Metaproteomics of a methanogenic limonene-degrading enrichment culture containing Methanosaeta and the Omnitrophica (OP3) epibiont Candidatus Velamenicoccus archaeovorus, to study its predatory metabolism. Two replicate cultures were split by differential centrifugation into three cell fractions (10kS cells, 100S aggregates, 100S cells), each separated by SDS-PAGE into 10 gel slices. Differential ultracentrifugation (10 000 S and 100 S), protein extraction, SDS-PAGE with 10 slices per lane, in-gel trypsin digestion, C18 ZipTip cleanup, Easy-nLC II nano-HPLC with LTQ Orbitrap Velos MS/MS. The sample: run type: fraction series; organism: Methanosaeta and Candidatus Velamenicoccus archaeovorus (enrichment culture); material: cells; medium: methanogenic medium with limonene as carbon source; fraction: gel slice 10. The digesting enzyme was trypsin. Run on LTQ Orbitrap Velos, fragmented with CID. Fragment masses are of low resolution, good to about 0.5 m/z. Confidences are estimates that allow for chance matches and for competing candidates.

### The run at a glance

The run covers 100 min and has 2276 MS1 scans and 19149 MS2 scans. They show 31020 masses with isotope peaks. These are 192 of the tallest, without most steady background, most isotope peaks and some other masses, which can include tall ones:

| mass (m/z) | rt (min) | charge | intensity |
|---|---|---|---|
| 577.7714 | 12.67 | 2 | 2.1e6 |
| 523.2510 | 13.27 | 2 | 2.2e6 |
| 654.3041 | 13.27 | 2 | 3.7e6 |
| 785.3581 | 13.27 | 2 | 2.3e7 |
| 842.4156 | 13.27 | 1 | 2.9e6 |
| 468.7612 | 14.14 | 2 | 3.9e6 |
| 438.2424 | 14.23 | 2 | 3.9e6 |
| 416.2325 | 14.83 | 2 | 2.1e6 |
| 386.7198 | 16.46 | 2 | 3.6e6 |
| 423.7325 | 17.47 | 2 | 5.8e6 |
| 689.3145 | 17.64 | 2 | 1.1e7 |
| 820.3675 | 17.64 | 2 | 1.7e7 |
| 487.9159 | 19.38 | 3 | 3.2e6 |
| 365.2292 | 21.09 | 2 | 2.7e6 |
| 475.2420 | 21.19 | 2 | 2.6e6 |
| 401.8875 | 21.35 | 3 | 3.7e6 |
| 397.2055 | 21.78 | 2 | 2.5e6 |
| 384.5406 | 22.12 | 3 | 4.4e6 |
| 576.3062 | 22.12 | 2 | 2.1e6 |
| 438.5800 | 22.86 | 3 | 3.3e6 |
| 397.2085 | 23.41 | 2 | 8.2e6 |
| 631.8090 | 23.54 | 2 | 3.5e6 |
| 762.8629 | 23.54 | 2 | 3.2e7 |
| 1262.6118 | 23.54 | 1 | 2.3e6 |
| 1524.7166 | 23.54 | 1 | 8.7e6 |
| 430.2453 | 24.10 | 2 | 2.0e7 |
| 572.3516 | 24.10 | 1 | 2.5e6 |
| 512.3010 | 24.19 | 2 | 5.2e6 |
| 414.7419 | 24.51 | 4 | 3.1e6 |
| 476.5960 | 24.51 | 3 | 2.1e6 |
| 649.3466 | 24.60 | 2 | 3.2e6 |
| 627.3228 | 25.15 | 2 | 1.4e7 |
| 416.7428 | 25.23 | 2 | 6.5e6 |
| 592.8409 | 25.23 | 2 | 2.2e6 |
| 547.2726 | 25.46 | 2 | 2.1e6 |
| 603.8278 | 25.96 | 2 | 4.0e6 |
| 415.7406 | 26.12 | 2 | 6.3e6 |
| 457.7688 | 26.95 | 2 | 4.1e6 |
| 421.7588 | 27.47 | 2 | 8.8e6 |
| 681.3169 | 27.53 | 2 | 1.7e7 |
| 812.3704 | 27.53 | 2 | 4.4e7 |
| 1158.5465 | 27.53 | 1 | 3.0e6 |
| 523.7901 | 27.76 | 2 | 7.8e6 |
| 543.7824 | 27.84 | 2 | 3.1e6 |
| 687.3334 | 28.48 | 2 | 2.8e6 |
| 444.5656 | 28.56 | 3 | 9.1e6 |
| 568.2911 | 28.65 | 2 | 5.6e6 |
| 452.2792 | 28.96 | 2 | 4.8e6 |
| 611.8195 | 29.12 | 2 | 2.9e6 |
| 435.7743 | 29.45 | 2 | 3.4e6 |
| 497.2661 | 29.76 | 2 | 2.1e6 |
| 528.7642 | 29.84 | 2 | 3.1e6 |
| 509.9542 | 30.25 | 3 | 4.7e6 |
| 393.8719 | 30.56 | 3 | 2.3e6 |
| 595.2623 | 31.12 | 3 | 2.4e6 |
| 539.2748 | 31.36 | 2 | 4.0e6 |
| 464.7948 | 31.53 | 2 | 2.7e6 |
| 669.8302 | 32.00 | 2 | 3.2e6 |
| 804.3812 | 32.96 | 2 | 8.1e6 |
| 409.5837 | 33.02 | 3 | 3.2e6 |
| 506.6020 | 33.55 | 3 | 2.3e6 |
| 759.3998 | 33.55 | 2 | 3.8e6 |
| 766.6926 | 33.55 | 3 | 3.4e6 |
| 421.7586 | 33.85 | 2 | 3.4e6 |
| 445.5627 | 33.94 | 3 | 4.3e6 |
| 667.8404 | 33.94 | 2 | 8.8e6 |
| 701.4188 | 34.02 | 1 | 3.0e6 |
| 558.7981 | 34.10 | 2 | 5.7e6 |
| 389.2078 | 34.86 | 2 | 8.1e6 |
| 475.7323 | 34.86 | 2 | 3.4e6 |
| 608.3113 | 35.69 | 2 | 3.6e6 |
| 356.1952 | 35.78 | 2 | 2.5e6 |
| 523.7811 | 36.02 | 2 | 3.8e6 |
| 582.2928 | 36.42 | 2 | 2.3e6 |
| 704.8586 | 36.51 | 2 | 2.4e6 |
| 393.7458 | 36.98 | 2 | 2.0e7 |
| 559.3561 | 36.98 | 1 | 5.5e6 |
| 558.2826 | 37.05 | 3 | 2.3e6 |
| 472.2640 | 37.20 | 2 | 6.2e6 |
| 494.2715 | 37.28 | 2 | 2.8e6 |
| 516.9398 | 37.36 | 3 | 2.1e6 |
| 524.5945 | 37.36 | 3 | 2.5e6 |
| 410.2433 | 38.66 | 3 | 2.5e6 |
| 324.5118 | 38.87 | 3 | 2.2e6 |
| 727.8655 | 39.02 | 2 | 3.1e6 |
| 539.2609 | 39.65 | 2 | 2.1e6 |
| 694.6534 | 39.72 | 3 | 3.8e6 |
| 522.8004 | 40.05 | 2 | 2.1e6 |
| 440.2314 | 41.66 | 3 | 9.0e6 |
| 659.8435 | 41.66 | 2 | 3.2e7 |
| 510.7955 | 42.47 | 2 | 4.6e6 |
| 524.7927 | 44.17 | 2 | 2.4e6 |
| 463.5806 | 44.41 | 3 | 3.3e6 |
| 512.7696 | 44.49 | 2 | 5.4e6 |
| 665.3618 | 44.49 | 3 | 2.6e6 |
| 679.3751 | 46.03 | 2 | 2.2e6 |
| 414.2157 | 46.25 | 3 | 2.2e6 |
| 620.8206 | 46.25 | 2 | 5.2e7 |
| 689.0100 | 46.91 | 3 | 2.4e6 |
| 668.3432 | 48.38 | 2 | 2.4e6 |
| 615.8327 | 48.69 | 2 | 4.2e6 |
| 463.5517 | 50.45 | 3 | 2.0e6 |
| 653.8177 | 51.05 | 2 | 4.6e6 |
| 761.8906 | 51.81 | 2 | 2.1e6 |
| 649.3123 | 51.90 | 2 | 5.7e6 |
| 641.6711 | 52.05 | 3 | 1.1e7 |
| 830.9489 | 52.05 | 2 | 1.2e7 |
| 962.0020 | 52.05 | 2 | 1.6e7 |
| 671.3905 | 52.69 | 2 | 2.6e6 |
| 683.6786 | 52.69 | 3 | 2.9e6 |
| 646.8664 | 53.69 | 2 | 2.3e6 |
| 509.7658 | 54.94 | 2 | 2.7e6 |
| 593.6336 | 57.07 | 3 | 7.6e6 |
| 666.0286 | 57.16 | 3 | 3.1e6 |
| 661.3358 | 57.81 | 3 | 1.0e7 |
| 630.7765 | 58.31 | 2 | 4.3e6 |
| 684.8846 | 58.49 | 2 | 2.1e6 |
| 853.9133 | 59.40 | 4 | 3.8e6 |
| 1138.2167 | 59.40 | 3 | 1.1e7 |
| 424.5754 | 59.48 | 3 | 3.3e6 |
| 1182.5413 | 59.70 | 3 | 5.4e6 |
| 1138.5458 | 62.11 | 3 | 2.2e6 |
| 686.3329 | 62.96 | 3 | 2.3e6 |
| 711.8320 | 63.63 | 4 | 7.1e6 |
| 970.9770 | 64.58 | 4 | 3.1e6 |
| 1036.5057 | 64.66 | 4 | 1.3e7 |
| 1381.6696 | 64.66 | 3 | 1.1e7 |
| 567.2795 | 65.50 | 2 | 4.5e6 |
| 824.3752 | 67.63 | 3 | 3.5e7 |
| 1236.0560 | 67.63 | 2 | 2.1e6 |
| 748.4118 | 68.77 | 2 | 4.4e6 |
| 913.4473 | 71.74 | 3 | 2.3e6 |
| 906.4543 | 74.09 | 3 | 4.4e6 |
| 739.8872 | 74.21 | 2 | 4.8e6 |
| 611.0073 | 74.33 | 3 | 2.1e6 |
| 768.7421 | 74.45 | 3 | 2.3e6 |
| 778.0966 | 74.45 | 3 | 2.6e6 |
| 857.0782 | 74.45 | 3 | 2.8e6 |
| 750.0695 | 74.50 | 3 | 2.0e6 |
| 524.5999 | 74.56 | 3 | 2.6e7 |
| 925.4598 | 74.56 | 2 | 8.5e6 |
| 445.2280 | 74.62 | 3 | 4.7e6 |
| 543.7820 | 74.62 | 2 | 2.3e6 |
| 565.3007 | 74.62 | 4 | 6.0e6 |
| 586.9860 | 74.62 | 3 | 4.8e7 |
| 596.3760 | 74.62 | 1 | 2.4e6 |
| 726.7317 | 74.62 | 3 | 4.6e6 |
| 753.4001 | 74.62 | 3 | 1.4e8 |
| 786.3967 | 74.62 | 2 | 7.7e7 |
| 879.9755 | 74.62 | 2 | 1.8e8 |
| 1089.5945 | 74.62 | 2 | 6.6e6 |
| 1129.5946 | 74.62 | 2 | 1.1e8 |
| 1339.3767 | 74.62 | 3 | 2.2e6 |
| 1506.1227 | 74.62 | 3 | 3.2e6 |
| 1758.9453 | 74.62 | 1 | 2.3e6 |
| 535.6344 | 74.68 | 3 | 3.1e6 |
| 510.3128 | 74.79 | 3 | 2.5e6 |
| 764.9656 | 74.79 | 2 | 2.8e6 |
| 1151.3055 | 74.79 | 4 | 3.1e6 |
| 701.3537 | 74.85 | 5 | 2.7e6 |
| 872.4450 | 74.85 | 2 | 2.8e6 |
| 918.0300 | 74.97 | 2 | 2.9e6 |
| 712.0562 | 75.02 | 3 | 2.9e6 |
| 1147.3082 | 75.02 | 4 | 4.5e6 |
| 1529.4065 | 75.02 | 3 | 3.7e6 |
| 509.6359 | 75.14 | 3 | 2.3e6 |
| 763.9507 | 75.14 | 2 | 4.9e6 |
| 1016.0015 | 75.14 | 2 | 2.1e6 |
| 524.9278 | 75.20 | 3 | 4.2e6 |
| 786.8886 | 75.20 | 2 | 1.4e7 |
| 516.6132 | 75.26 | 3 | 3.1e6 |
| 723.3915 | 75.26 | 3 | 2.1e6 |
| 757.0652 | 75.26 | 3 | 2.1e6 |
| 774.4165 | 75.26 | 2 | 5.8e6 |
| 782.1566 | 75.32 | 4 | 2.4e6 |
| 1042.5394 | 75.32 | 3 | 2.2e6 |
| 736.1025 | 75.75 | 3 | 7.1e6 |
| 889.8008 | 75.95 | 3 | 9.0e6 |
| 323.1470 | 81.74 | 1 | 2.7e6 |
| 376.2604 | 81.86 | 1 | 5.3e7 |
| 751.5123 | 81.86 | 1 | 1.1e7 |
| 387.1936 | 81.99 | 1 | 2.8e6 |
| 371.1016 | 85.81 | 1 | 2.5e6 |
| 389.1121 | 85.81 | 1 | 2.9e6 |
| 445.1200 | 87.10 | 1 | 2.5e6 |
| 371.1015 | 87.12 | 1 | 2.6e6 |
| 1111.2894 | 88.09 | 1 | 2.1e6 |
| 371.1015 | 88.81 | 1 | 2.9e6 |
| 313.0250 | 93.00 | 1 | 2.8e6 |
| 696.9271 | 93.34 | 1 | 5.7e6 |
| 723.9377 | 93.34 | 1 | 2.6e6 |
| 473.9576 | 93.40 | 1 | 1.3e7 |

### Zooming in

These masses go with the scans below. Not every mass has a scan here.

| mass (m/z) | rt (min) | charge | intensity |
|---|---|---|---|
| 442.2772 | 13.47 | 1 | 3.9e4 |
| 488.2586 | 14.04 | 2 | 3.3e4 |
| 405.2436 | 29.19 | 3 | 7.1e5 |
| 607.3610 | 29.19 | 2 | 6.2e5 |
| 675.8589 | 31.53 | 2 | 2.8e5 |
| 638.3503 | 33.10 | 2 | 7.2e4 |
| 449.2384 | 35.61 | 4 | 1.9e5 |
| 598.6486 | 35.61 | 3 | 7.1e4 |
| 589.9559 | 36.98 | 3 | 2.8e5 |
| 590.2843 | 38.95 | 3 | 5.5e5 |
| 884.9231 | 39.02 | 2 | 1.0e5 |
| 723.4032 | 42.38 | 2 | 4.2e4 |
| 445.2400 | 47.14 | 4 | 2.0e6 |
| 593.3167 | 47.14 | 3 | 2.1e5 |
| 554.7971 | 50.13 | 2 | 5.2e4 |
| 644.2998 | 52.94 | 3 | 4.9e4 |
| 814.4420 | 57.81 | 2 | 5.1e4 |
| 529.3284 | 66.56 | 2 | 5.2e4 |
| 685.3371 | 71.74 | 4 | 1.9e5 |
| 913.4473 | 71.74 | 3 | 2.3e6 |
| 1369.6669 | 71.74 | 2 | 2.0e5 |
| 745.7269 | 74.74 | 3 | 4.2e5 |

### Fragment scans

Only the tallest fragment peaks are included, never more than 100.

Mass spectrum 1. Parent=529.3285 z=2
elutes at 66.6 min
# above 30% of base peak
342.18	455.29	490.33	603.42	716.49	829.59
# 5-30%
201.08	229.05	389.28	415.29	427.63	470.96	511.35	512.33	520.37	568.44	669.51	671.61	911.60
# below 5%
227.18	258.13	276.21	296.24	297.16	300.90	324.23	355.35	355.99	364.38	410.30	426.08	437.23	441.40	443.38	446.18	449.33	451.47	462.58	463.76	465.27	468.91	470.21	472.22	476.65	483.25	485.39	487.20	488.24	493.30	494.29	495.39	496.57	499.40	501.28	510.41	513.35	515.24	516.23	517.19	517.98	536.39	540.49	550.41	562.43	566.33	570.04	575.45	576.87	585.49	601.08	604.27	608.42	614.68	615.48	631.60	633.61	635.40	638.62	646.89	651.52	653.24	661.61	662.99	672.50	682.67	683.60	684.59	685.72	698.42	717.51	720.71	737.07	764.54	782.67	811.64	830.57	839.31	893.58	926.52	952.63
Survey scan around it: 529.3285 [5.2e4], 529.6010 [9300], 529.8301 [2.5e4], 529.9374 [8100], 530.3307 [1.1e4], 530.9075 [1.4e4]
Match: DLLLLTIEK
Match confidence: confident
Other contenders: n/a
Ion assignments:
y2 276.21
y3 389.28
y4 490.33
y5 603.42
y6 716.49
y7 829.59
y7++ 415.29
b2 229.05
b3 342.18
b4 455.29
b5 568.44
b6 669.51
b7 782.67
b8 911.60
y6-H2O 698.42
y7-H2O 811.64
b4-H2O 437.23
b5-H2O 550.41
b6-H2O 651.52
b7-H2O 764.54
b8-H2O 893.58
a2 201.08
precursor-H2O++ 520.37
y5 iso1 604.27
y6 iso1 717.51
y7 iso1 830.57

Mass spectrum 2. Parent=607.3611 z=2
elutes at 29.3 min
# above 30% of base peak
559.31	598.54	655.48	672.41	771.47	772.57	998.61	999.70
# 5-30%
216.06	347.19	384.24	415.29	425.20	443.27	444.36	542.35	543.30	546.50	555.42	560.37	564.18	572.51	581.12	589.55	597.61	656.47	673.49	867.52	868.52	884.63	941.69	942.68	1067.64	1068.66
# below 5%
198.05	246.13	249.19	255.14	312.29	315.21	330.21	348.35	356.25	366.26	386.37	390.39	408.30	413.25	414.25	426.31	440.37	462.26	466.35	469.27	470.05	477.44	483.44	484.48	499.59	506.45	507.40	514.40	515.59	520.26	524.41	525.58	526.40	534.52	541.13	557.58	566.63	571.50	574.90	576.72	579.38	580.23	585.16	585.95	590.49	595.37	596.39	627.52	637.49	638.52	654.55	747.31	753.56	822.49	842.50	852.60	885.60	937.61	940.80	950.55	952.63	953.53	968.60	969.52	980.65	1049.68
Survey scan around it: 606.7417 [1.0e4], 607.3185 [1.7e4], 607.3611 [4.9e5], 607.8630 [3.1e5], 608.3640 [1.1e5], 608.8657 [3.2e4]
Match: SKGGIVLPDTVK
Match confidence: confident
Other contenders: n/a
Ion assignments:
y3 347.19
y5 559.31
y6 672.41
y7 771.47
y8 884.63
y9 941.69
y10 998.61
y11++ 564.18
b2 216.06
b5 443.27
b6 542.35
b7 655.48
b9 867.52
b10 968.60
b11 1067.64
y6-H2O 654.55
y7-H2O 753.56
b2-H2O 198.05
b3-H2O 255.14
b5-H2O 425.20
b6-H2O 524.41
a5 415.29
a6 514.40
a7 627.52
precursor-H2O++ 598.54
b5 iso1 444.36
b6 iso1 543.30
y5 iso1 560.37
b7 iso1 656.47
y6 iso1 673.49
y7 iso1 772.57
b9 iso1 868.52
y8 iso1 885.60
y9 iso1 942.68
b10 iso1 969.52
y10 iso1 999.70
b11 iso1 1068.66

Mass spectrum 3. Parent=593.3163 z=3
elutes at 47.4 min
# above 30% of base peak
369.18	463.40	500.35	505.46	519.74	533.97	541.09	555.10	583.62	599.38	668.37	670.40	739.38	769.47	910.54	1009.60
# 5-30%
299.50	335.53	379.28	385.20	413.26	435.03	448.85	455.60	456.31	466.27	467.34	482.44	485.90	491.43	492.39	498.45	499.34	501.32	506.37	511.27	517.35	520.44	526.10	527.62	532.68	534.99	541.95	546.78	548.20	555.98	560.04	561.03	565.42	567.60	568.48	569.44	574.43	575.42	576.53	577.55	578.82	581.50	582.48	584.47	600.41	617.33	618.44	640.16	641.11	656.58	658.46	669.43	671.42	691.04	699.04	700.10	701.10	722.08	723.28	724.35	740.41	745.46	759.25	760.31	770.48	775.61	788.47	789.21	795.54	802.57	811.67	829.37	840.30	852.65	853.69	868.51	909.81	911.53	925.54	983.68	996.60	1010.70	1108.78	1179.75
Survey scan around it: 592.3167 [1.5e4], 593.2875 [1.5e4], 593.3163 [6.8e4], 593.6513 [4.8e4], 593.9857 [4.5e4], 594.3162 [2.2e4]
Match: LRDIPEADVVAVMGHR
Match confidence: confident
Other contenders: n/a
Ion assignments:
y3 369.18
y4 500.35
y5 599.38
y6 670.40
y7 769.47
y8 868.51
y8++ 435.03
y9 983.68
b3 385.20
b4 498.45
b7 795.54
b8 910.54
b9 1009.60
b9++ 505.46
b10 1108.78
b10++ 555.10
b11 1179.75
b12++ 640.16
b15++ 802.57
b4 iso1 499.34
y4 iso1 501.32
y5 iso1 600.41
y6 iso1 671.42
y7 iso1 770.48
b8 iso1 911.53
b9 iso1 1010.70

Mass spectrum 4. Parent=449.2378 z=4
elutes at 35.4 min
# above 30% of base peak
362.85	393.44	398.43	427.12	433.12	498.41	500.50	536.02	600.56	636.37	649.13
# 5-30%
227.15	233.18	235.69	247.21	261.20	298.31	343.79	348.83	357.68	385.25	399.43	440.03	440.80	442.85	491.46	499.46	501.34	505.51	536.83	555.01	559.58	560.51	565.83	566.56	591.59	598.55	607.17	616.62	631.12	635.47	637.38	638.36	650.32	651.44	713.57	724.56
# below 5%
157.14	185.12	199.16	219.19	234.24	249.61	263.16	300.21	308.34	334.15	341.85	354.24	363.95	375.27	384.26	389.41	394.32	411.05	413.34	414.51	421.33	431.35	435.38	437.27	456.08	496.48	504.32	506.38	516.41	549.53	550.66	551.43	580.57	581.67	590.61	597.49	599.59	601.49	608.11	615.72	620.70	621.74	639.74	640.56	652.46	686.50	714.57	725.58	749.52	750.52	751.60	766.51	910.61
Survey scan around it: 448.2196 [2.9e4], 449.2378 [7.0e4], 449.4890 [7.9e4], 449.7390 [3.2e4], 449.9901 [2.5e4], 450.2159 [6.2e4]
Compared with scan 3, this peptide measures about 16.00 Da heavier. Recurring here: scan 3's b3, b4, b8 and b9++. Moved by the same mass, divided by the ion's charge: scan 3's y8++ to 442.85.
Match: LRDIPEADVVAVM[Oxidation]GHR
Match confidence: confident
Other contenders: n/a
Ion assignments:
y6++ 343.79
y7++ 393.44
y8++ 442.85
y9++ 500.50
y10++ 536.02
y10+++ 357.68
y11++ 600.56
y12++ 649.13
y12+++ 433.12
b3 385.25
b4 498.41
b5++ 298.31
b6 724.56
b6++ 362.85
b7++ 398.43
b8 910.61
b9++ 505.51
b13++ 713.57
b12-H2O++ 631.12
b4 iso1 499.46
b6 iso1 725.58

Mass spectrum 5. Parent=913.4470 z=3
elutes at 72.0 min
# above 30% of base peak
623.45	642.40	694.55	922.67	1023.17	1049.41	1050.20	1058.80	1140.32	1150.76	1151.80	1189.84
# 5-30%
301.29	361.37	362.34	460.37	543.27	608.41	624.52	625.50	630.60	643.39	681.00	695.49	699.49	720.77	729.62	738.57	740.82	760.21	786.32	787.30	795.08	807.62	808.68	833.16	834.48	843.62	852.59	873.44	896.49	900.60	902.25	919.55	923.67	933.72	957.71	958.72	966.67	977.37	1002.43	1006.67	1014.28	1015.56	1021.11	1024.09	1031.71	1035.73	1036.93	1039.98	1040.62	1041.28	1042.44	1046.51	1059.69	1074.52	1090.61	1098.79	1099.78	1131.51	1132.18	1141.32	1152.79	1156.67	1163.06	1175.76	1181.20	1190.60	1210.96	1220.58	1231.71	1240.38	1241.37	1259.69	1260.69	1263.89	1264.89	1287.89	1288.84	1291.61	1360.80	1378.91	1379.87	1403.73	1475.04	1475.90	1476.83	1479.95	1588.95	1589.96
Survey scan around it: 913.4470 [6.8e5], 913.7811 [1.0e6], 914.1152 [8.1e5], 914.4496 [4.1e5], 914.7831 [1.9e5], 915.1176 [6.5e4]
Match: NWNQVGSSNSNATDIDLDLAYVTLK
Match confidence: confident
Other contenders: n/a
Ion assignments:
y3 361.37
y4 460.37
y5 623.45
y6 694.55
y7 807.62
y8 922.67
y9 1035.73
y10 1150.76
y11 1263.89
y12 1378.91
y13 1479.95
y15++ 833.16
y17++ 933.72
y18++ 977.37
y20++ 1049.41
y21++ 1098.79
b2 301.29
b4 543.27
b5 642.40
b6 699.49
b8 873.44
b10 1074.52
b12 1259.69
b12++ 630.60
b13 1360.80
b14++ 738.57
b15 1588.95
b15++ 795.08
b16++ 852.59
b18++ 966.67
b19++ 1023.17
b20++ 1058.80
b21++ 1140.32
b22++ 1189.84
b23++ 1240.38
b14-H2O++ 729.62
b16-H2O++ 843.62
b18-H2O++ 957.71
b19-H2O++ 1014.28
b24-H2O++ 1287.89
b13++ or y12-H2O++ 681.00
y3 iso1 362.34
y5 iso1 624.52
b5 iso1 643.39
y6 iso1 695.49
y7 iso1 808.68
y8 iso1 923.67
y10 iso1 1151.80
b12 iso1 1260.69
y11 iso1 1264.89
y12 iso1 1379.87
b15 iso1 1589.96

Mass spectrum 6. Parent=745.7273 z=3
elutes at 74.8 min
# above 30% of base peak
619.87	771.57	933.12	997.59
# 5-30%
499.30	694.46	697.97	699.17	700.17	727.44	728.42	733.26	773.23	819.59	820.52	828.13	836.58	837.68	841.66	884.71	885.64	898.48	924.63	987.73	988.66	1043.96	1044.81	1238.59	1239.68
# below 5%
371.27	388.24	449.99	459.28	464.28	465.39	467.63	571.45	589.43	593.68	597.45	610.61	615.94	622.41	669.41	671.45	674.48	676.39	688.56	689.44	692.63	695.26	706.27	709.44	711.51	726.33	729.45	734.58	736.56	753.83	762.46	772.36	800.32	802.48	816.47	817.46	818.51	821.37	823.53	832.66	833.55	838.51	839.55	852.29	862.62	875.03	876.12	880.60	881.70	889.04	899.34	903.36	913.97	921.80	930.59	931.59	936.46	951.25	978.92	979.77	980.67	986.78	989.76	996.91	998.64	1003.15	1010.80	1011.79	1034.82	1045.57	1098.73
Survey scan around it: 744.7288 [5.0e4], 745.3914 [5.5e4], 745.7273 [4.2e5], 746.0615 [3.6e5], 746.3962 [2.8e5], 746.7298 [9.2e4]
Match: EQIPLIFGVPQEDFYAQLK
Match confidence: confident
Other contenders: n/a
Ion assignments:
y3 388.24
y4 459.28
y5 622.41
y10 1238.59
y10++ 619.87
y11++ 669.41
y12++ 697.97
y13++ 771.57
y14++ 828.13
y16++ 933.12
b6 694.46
b8 898.48
b9 997.59
b16++ 924.63
b7-H2O 823.53
y18-H2O++ or b18++ 1044.81
b8 iso1 899.34
b9 iso1 998.64
y10 iso1 1239.68

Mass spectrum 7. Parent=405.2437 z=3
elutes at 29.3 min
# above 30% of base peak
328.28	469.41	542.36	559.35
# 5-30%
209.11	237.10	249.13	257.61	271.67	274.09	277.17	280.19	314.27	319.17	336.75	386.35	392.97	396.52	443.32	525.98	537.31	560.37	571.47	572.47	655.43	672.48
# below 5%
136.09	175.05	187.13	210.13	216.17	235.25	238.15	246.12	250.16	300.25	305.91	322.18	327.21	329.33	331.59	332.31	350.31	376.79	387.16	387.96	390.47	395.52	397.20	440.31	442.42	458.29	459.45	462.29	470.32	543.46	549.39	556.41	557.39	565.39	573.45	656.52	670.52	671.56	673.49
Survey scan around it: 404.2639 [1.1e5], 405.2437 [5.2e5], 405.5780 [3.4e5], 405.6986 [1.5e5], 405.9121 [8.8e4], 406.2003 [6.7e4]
Same neutral mass as scan 2, at another charge and at about the same time. The peaks in common include scan 2's b5, b6, b7, y5 and y6.
Match: SKGGIVLPDTVK
Match confidence: confident
Other contenders: n/a
Ion assignments:
y2 246.12
y5 559.35
y5++ 280.19
y6 672.48
y6++ 336.75
y7++ 386.35
b5 443.32
b6 542.36
b6++ 271.67
b7 655.43
b7++ 328.28
b6 iso1 543.46
y5 iso1 560.37
b7 iso1 656.52
y6 iso1 673.49

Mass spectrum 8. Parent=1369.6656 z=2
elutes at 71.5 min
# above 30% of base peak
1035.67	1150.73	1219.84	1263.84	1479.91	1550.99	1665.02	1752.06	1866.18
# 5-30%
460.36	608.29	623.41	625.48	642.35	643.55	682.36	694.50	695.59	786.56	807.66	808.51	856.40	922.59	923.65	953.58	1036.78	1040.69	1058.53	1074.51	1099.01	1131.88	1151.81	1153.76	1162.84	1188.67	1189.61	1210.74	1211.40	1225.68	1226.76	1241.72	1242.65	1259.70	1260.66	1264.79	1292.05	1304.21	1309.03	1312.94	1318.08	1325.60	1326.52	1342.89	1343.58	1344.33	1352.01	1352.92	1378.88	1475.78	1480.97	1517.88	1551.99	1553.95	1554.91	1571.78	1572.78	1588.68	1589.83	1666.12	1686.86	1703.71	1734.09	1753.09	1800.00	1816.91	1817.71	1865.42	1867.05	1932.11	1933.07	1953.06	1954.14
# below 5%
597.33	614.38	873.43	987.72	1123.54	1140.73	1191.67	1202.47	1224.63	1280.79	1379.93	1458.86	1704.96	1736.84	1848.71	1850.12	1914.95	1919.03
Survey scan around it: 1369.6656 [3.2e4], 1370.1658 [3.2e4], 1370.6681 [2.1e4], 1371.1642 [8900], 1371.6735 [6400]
Same neutral mass as scan 5, at another charge. The peaks in common include that scan's y7, y8, y9, y10, y11, y12, y13 and y21++.
Match: NWNQVGSSNSNATDIDLDLAYVTLK
Match confidence: confident
Other contenders: n/a
Ion assignments:
y4 460.36
y5 623.41
y6 694.50
y7 807.66
y8 922.59
y9 1035.67
y10 1150.73
y11 1263.84
y12 1378.88
y13 1479.91
y14 1550.99
y15 1665.02
y16 1752.06
y17 1866.18
y18 1953.06
y21++ 1099.01
y22++ 1162.84
y23++ 1219.84
y24++ 1312.94
b5 642.35
b7 786.56
b8 873.43
b10 1074.51
b11 1188.67
b12 1259.70
b14 1475.78
b15 1588.68
b16 1703.71
b17 1816.91
y16-H2O 1734.09
b5-NH3 625.48
b6-NH3 682.36
b8-NH3 856.40
b12-H2O 1241.72
b12-NH3 1242.65
b13-NH3 1343.58
b15-NH3 1571.78
b16-NH3 1686.86
b18-NH3 1914.95
a5 614.38
b5 iso1 643.55
y6 iso1 695.59
y7 iso1 808.51
y8 iso1 923.65
y9 iso1 1036.78
y10 iso1 1151.81
b12 iso1 1260.66
y11 iso1 1264.79
y12 iso1 1379.93
y13 iso1 1480.97
y14 iso1 1551.99
b15-NH3 iso1 1572.78
b15 iso1 1589.83
y15 iso1 1666.12
y16 iso1 1753.09
y17 iso1 1867.05
y18 iso1 1954.14

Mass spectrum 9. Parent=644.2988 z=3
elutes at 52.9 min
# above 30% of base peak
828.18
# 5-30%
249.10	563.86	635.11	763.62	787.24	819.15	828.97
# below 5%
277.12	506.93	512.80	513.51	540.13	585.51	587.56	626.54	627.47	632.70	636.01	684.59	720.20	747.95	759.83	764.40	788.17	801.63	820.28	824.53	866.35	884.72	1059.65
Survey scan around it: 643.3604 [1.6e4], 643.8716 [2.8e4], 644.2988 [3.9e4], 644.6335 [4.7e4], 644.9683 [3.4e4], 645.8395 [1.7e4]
Match: YIESADFYAFKEEYR
Match confidence: fairly confident
Other contenders: n/a
Ion assignments:
y10++ 684.59
y11++ 720.20
y12++ 763.62
y13++ 828.18
y14++ 884.72
b2 277.12
y13-H2O++ 819.15
a2 249.10

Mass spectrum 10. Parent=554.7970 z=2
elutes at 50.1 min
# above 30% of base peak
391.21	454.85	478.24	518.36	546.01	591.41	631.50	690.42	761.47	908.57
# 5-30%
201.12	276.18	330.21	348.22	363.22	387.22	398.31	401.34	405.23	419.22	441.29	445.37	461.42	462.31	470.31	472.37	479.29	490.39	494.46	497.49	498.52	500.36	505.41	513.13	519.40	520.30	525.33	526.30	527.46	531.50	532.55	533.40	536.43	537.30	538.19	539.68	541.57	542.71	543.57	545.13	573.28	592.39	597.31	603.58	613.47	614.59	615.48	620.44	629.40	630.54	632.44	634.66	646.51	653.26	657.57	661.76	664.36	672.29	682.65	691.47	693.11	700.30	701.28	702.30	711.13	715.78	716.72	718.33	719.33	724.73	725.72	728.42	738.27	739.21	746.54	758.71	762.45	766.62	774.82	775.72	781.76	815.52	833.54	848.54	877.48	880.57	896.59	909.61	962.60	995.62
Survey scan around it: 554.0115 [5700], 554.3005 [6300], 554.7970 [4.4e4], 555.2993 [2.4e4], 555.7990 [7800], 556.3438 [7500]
Match: LSFAVLSDEK
Match confidence: confident
Other contenders: n/a
Ion assignments:
y2 276.18
y3 391.21
y4 478.24
y5 591.41
y6 690.42
y7 761.47
y8 908.57
y8++ 454.85
y9 995.62
b2 201.12
b3 348.22
b4 419.22
b5 518.36
b6 631.50
b8 833.54
b9 962.60
y5-H2O 573.28
b3-H2O 330.21
b4-H2O 401.34
b5-H2O 500.36
b6-H2O 613.47
b8-H2O 815.52
precursor-H2O++ 546.01
y4 iso1 479.29
b5 iso1 519.40
y5 iso1 592.39
b6-H2O iso1 614.59
b6 iso1 632.44
y6 iso1 691.47
y7 iso1 762.45
y8 iso1 909.61

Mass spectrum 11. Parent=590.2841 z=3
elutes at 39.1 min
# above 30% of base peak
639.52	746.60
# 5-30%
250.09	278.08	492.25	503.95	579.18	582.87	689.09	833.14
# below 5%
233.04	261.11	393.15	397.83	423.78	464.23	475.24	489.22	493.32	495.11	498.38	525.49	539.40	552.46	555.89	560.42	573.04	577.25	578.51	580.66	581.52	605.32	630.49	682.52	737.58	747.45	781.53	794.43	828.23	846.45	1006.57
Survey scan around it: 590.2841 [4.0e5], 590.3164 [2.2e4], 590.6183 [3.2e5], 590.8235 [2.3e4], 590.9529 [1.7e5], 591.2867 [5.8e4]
Match: NYDVISAPN[Deamidated]GEEGFKK
Match confidence: fairly confident
Other contenders: n/a
Ion assignments:
y9++ 503.95
y10++ 539.40
y11++ 582.87
y12++ 639.52
y13++ 689.09
y14++ 746.60
y15++ 828.23
y15+++ 552.46
b2 278.08
b3 393.15
b4 492.25
a2 250.09
b4 iso1 493.32

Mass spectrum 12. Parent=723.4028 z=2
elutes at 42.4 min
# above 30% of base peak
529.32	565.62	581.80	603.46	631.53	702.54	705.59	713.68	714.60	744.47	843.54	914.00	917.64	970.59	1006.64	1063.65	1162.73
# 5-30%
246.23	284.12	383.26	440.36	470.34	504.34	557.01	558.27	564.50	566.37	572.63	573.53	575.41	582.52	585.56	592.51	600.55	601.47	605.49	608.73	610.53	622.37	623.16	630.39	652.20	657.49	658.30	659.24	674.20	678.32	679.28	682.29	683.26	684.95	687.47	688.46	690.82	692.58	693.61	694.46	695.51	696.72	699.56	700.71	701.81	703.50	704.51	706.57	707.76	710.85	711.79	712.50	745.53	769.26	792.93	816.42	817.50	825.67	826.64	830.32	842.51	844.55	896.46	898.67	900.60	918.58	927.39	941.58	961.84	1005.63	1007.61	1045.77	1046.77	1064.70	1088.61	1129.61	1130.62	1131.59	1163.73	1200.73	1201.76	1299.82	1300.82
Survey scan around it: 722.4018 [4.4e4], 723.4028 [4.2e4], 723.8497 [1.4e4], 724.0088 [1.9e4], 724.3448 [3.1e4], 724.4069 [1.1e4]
Match: AIVVGYVNTPADVK
Match confidence: confident
Other contenders: n/a
Ion assignments:
y2 246.23
y5 529.32
y6 630.39
y7 744.47
y8 843.54
y9 1006.64
y10 1063.65
y11 1162.73
y11++ 581.80
y12++ 631.53
b4 383.26
b5 440.36
b6 603.46
b7 702.54
b8 816.42
b9 917.64
b12 1200.73
b13 1299.82
y8-H2O 825.67
b9-NH3 900.60
a6 575.41
precursor-H2O++ 714.60
b7 iso1 703.50
y7 iso1 745.53
b8 iso1 817.50
y8 iso1 844.55
b9 iso1 918.58
y9 iso1 1007.61
y10 iso1 1064.70
y11 iso1 1163.73
b12 iso1 1201.76
b13 iso1 1300.82

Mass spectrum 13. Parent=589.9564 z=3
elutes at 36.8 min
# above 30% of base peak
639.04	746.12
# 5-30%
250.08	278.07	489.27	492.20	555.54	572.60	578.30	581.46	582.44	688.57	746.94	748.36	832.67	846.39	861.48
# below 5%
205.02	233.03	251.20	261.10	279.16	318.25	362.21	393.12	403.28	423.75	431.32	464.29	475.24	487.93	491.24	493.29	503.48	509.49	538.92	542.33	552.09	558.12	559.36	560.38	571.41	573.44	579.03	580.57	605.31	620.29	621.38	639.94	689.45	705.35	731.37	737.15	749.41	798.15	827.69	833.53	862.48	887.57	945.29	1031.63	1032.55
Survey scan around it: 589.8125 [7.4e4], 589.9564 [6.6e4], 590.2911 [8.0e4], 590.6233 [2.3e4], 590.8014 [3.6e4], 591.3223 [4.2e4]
Compared with scan 11, this peptide measures about 0.98 Da lighter. Recurring here: that scan's b2, b3, b4, y9++, y10++, y11++, y12++ and y14++.
Match: NYDVISAPNGEEGFKK
Match confidence: confident
Other contenders: n/a
Ion assignments:
y9++ 503.48
y10++ 538.92
y11++ 582.44
y12++ 639.04
y13++ 688.57
y14++ 746.12
y15++ 827.69
b2 278.07
b3 393.12
b4 492.20
a2 250.08
b4 iso1 493.29

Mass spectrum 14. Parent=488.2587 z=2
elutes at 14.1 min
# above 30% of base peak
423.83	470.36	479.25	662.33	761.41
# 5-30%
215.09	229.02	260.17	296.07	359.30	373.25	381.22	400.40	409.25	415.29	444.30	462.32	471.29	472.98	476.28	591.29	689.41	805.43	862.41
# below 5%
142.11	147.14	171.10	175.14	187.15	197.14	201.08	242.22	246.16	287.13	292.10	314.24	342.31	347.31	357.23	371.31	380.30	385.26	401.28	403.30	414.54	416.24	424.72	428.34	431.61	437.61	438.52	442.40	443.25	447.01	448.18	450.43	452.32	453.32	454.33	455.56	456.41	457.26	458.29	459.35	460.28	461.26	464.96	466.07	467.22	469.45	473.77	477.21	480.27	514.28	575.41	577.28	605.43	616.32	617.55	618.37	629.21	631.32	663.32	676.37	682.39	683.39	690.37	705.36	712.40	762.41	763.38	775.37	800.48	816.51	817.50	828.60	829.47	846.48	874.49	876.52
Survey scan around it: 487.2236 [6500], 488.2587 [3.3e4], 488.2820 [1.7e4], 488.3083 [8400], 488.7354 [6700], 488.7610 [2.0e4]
Match: TGQNVETVK
Match confidence: confident
Other contenders: n/a
Ion assignments:
y1 147.14
y3 347.31
y4 476.28
y5 575.41
y6 689.41
y7 817.50
y7++ 409.25
b6 629.21
b8 829.47
y4-H2O 458.29
y7-H2O++ 400.40
precursor-H2O++ 479.25
y4 iso1 477.21
y6 iso1 690.37

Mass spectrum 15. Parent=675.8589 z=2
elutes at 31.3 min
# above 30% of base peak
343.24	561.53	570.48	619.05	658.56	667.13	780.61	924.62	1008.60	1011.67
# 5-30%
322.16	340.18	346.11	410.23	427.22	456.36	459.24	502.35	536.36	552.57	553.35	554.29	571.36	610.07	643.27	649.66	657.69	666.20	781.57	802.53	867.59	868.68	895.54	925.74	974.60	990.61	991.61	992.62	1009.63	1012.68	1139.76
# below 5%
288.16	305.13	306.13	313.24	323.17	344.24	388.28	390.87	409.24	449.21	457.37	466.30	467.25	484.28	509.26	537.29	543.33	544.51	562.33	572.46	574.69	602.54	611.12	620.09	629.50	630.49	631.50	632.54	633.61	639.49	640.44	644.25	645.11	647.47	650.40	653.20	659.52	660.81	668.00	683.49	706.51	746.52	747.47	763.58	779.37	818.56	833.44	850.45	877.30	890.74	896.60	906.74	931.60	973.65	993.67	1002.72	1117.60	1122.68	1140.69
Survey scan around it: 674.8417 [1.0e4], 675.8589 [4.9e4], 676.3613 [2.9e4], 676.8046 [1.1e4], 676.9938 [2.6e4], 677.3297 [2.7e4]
Match: unidentified

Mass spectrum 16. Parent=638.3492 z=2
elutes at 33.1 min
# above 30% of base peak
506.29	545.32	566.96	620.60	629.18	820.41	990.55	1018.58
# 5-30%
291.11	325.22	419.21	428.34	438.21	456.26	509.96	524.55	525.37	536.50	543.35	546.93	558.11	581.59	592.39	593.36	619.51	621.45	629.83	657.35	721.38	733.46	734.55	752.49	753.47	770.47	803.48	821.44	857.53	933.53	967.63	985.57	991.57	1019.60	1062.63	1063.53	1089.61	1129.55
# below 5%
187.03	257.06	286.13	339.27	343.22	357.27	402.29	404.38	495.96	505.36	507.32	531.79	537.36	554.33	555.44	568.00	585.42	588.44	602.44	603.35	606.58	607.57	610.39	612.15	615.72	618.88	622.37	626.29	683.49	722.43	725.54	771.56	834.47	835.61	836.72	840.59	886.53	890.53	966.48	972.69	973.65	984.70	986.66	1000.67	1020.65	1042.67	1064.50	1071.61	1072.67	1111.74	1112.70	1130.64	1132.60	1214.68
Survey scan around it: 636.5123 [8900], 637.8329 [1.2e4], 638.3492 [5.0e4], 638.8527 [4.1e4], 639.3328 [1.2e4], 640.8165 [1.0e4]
Match: SVVGLSNISQGSK
Match confidence: confident
Other contenders: n/a
Ion assignments:
y3 291.11
y4 419.21
y5 506.29
y6 619.51
y7 733.46
y8 820.41
y9 933.53
y10 990.55
y11 1089.61
y11++ 545.32
b3 286.13
b4 343.22
b5 456.26
b6 543.35
b7 657.35
b8 770.47
b9 857.53
b10 985.57
b11 1042.67
b12 1129.55
y8-NH3 803.48
y11-H2O 1071.61
y11-H2O++ 536.50
b4-H2O 325.22
b5-H2O 438.21
b6-H2O 525.37
b8-H2O 752.49
b10-H2O 967.63
a5 428.34
precursor-H2O++ 629.18
y5 iso1 507.32
y7 iso1 734.55
b8 iso1 771.56
y8 iso1 821.44
b10 iso1 986.66
y10 iso1 991.57
b12 iso1 1130.64

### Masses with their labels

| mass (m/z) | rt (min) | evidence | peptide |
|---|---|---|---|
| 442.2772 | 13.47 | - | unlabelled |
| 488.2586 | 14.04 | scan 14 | TGQNVETVK |
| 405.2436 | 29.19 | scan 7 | SKGGIVLPDTVK |
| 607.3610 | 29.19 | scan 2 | SKGGIVLPDTVK |
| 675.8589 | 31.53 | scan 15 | unlabelled |
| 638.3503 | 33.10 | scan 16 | SVVGLSNISQGSK |
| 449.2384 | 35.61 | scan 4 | LRDIPEADVVAVM[Oxidation]GHR |
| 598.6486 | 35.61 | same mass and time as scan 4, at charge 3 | LRDIPEADVVAVM[Oxidation]GHR |
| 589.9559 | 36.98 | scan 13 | NYDVISAPNGEEGFKK |
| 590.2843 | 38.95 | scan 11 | NYDVISAPN[Deamidated]GEEGFKK |
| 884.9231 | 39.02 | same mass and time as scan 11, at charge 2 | NYDVISAPN[Deamidated]GEEGFKK |
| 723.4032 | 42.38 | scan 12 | AIVVGYVNTPADVK |
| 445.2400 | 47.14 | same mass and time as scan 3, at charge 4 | LRDIPEADVVAVMGHR |
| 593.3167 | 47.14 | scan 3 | LRDIPEADVVAVMGHR |
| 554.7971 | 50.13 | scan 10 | LSFAVLSDEK |
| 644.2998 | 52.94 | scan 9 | YIESADFYAFKEEYR |
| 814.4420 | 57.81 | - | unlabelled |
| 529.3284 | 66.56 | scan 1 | DLLLLTIEK |
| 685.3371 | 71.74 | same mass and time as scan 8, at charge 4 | NWNQVGSSNSNATDIDLDLAYVTLK |
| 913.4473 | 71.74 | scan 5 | NWNQVGSSNSNATDIDLDLAYVTLK |
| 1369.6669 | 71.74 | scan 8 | NWNQVGSSNSNATDIDLDLAYVTLK |
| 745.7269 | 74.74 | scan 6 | EQIPLIFGVPQEDFYAQLK |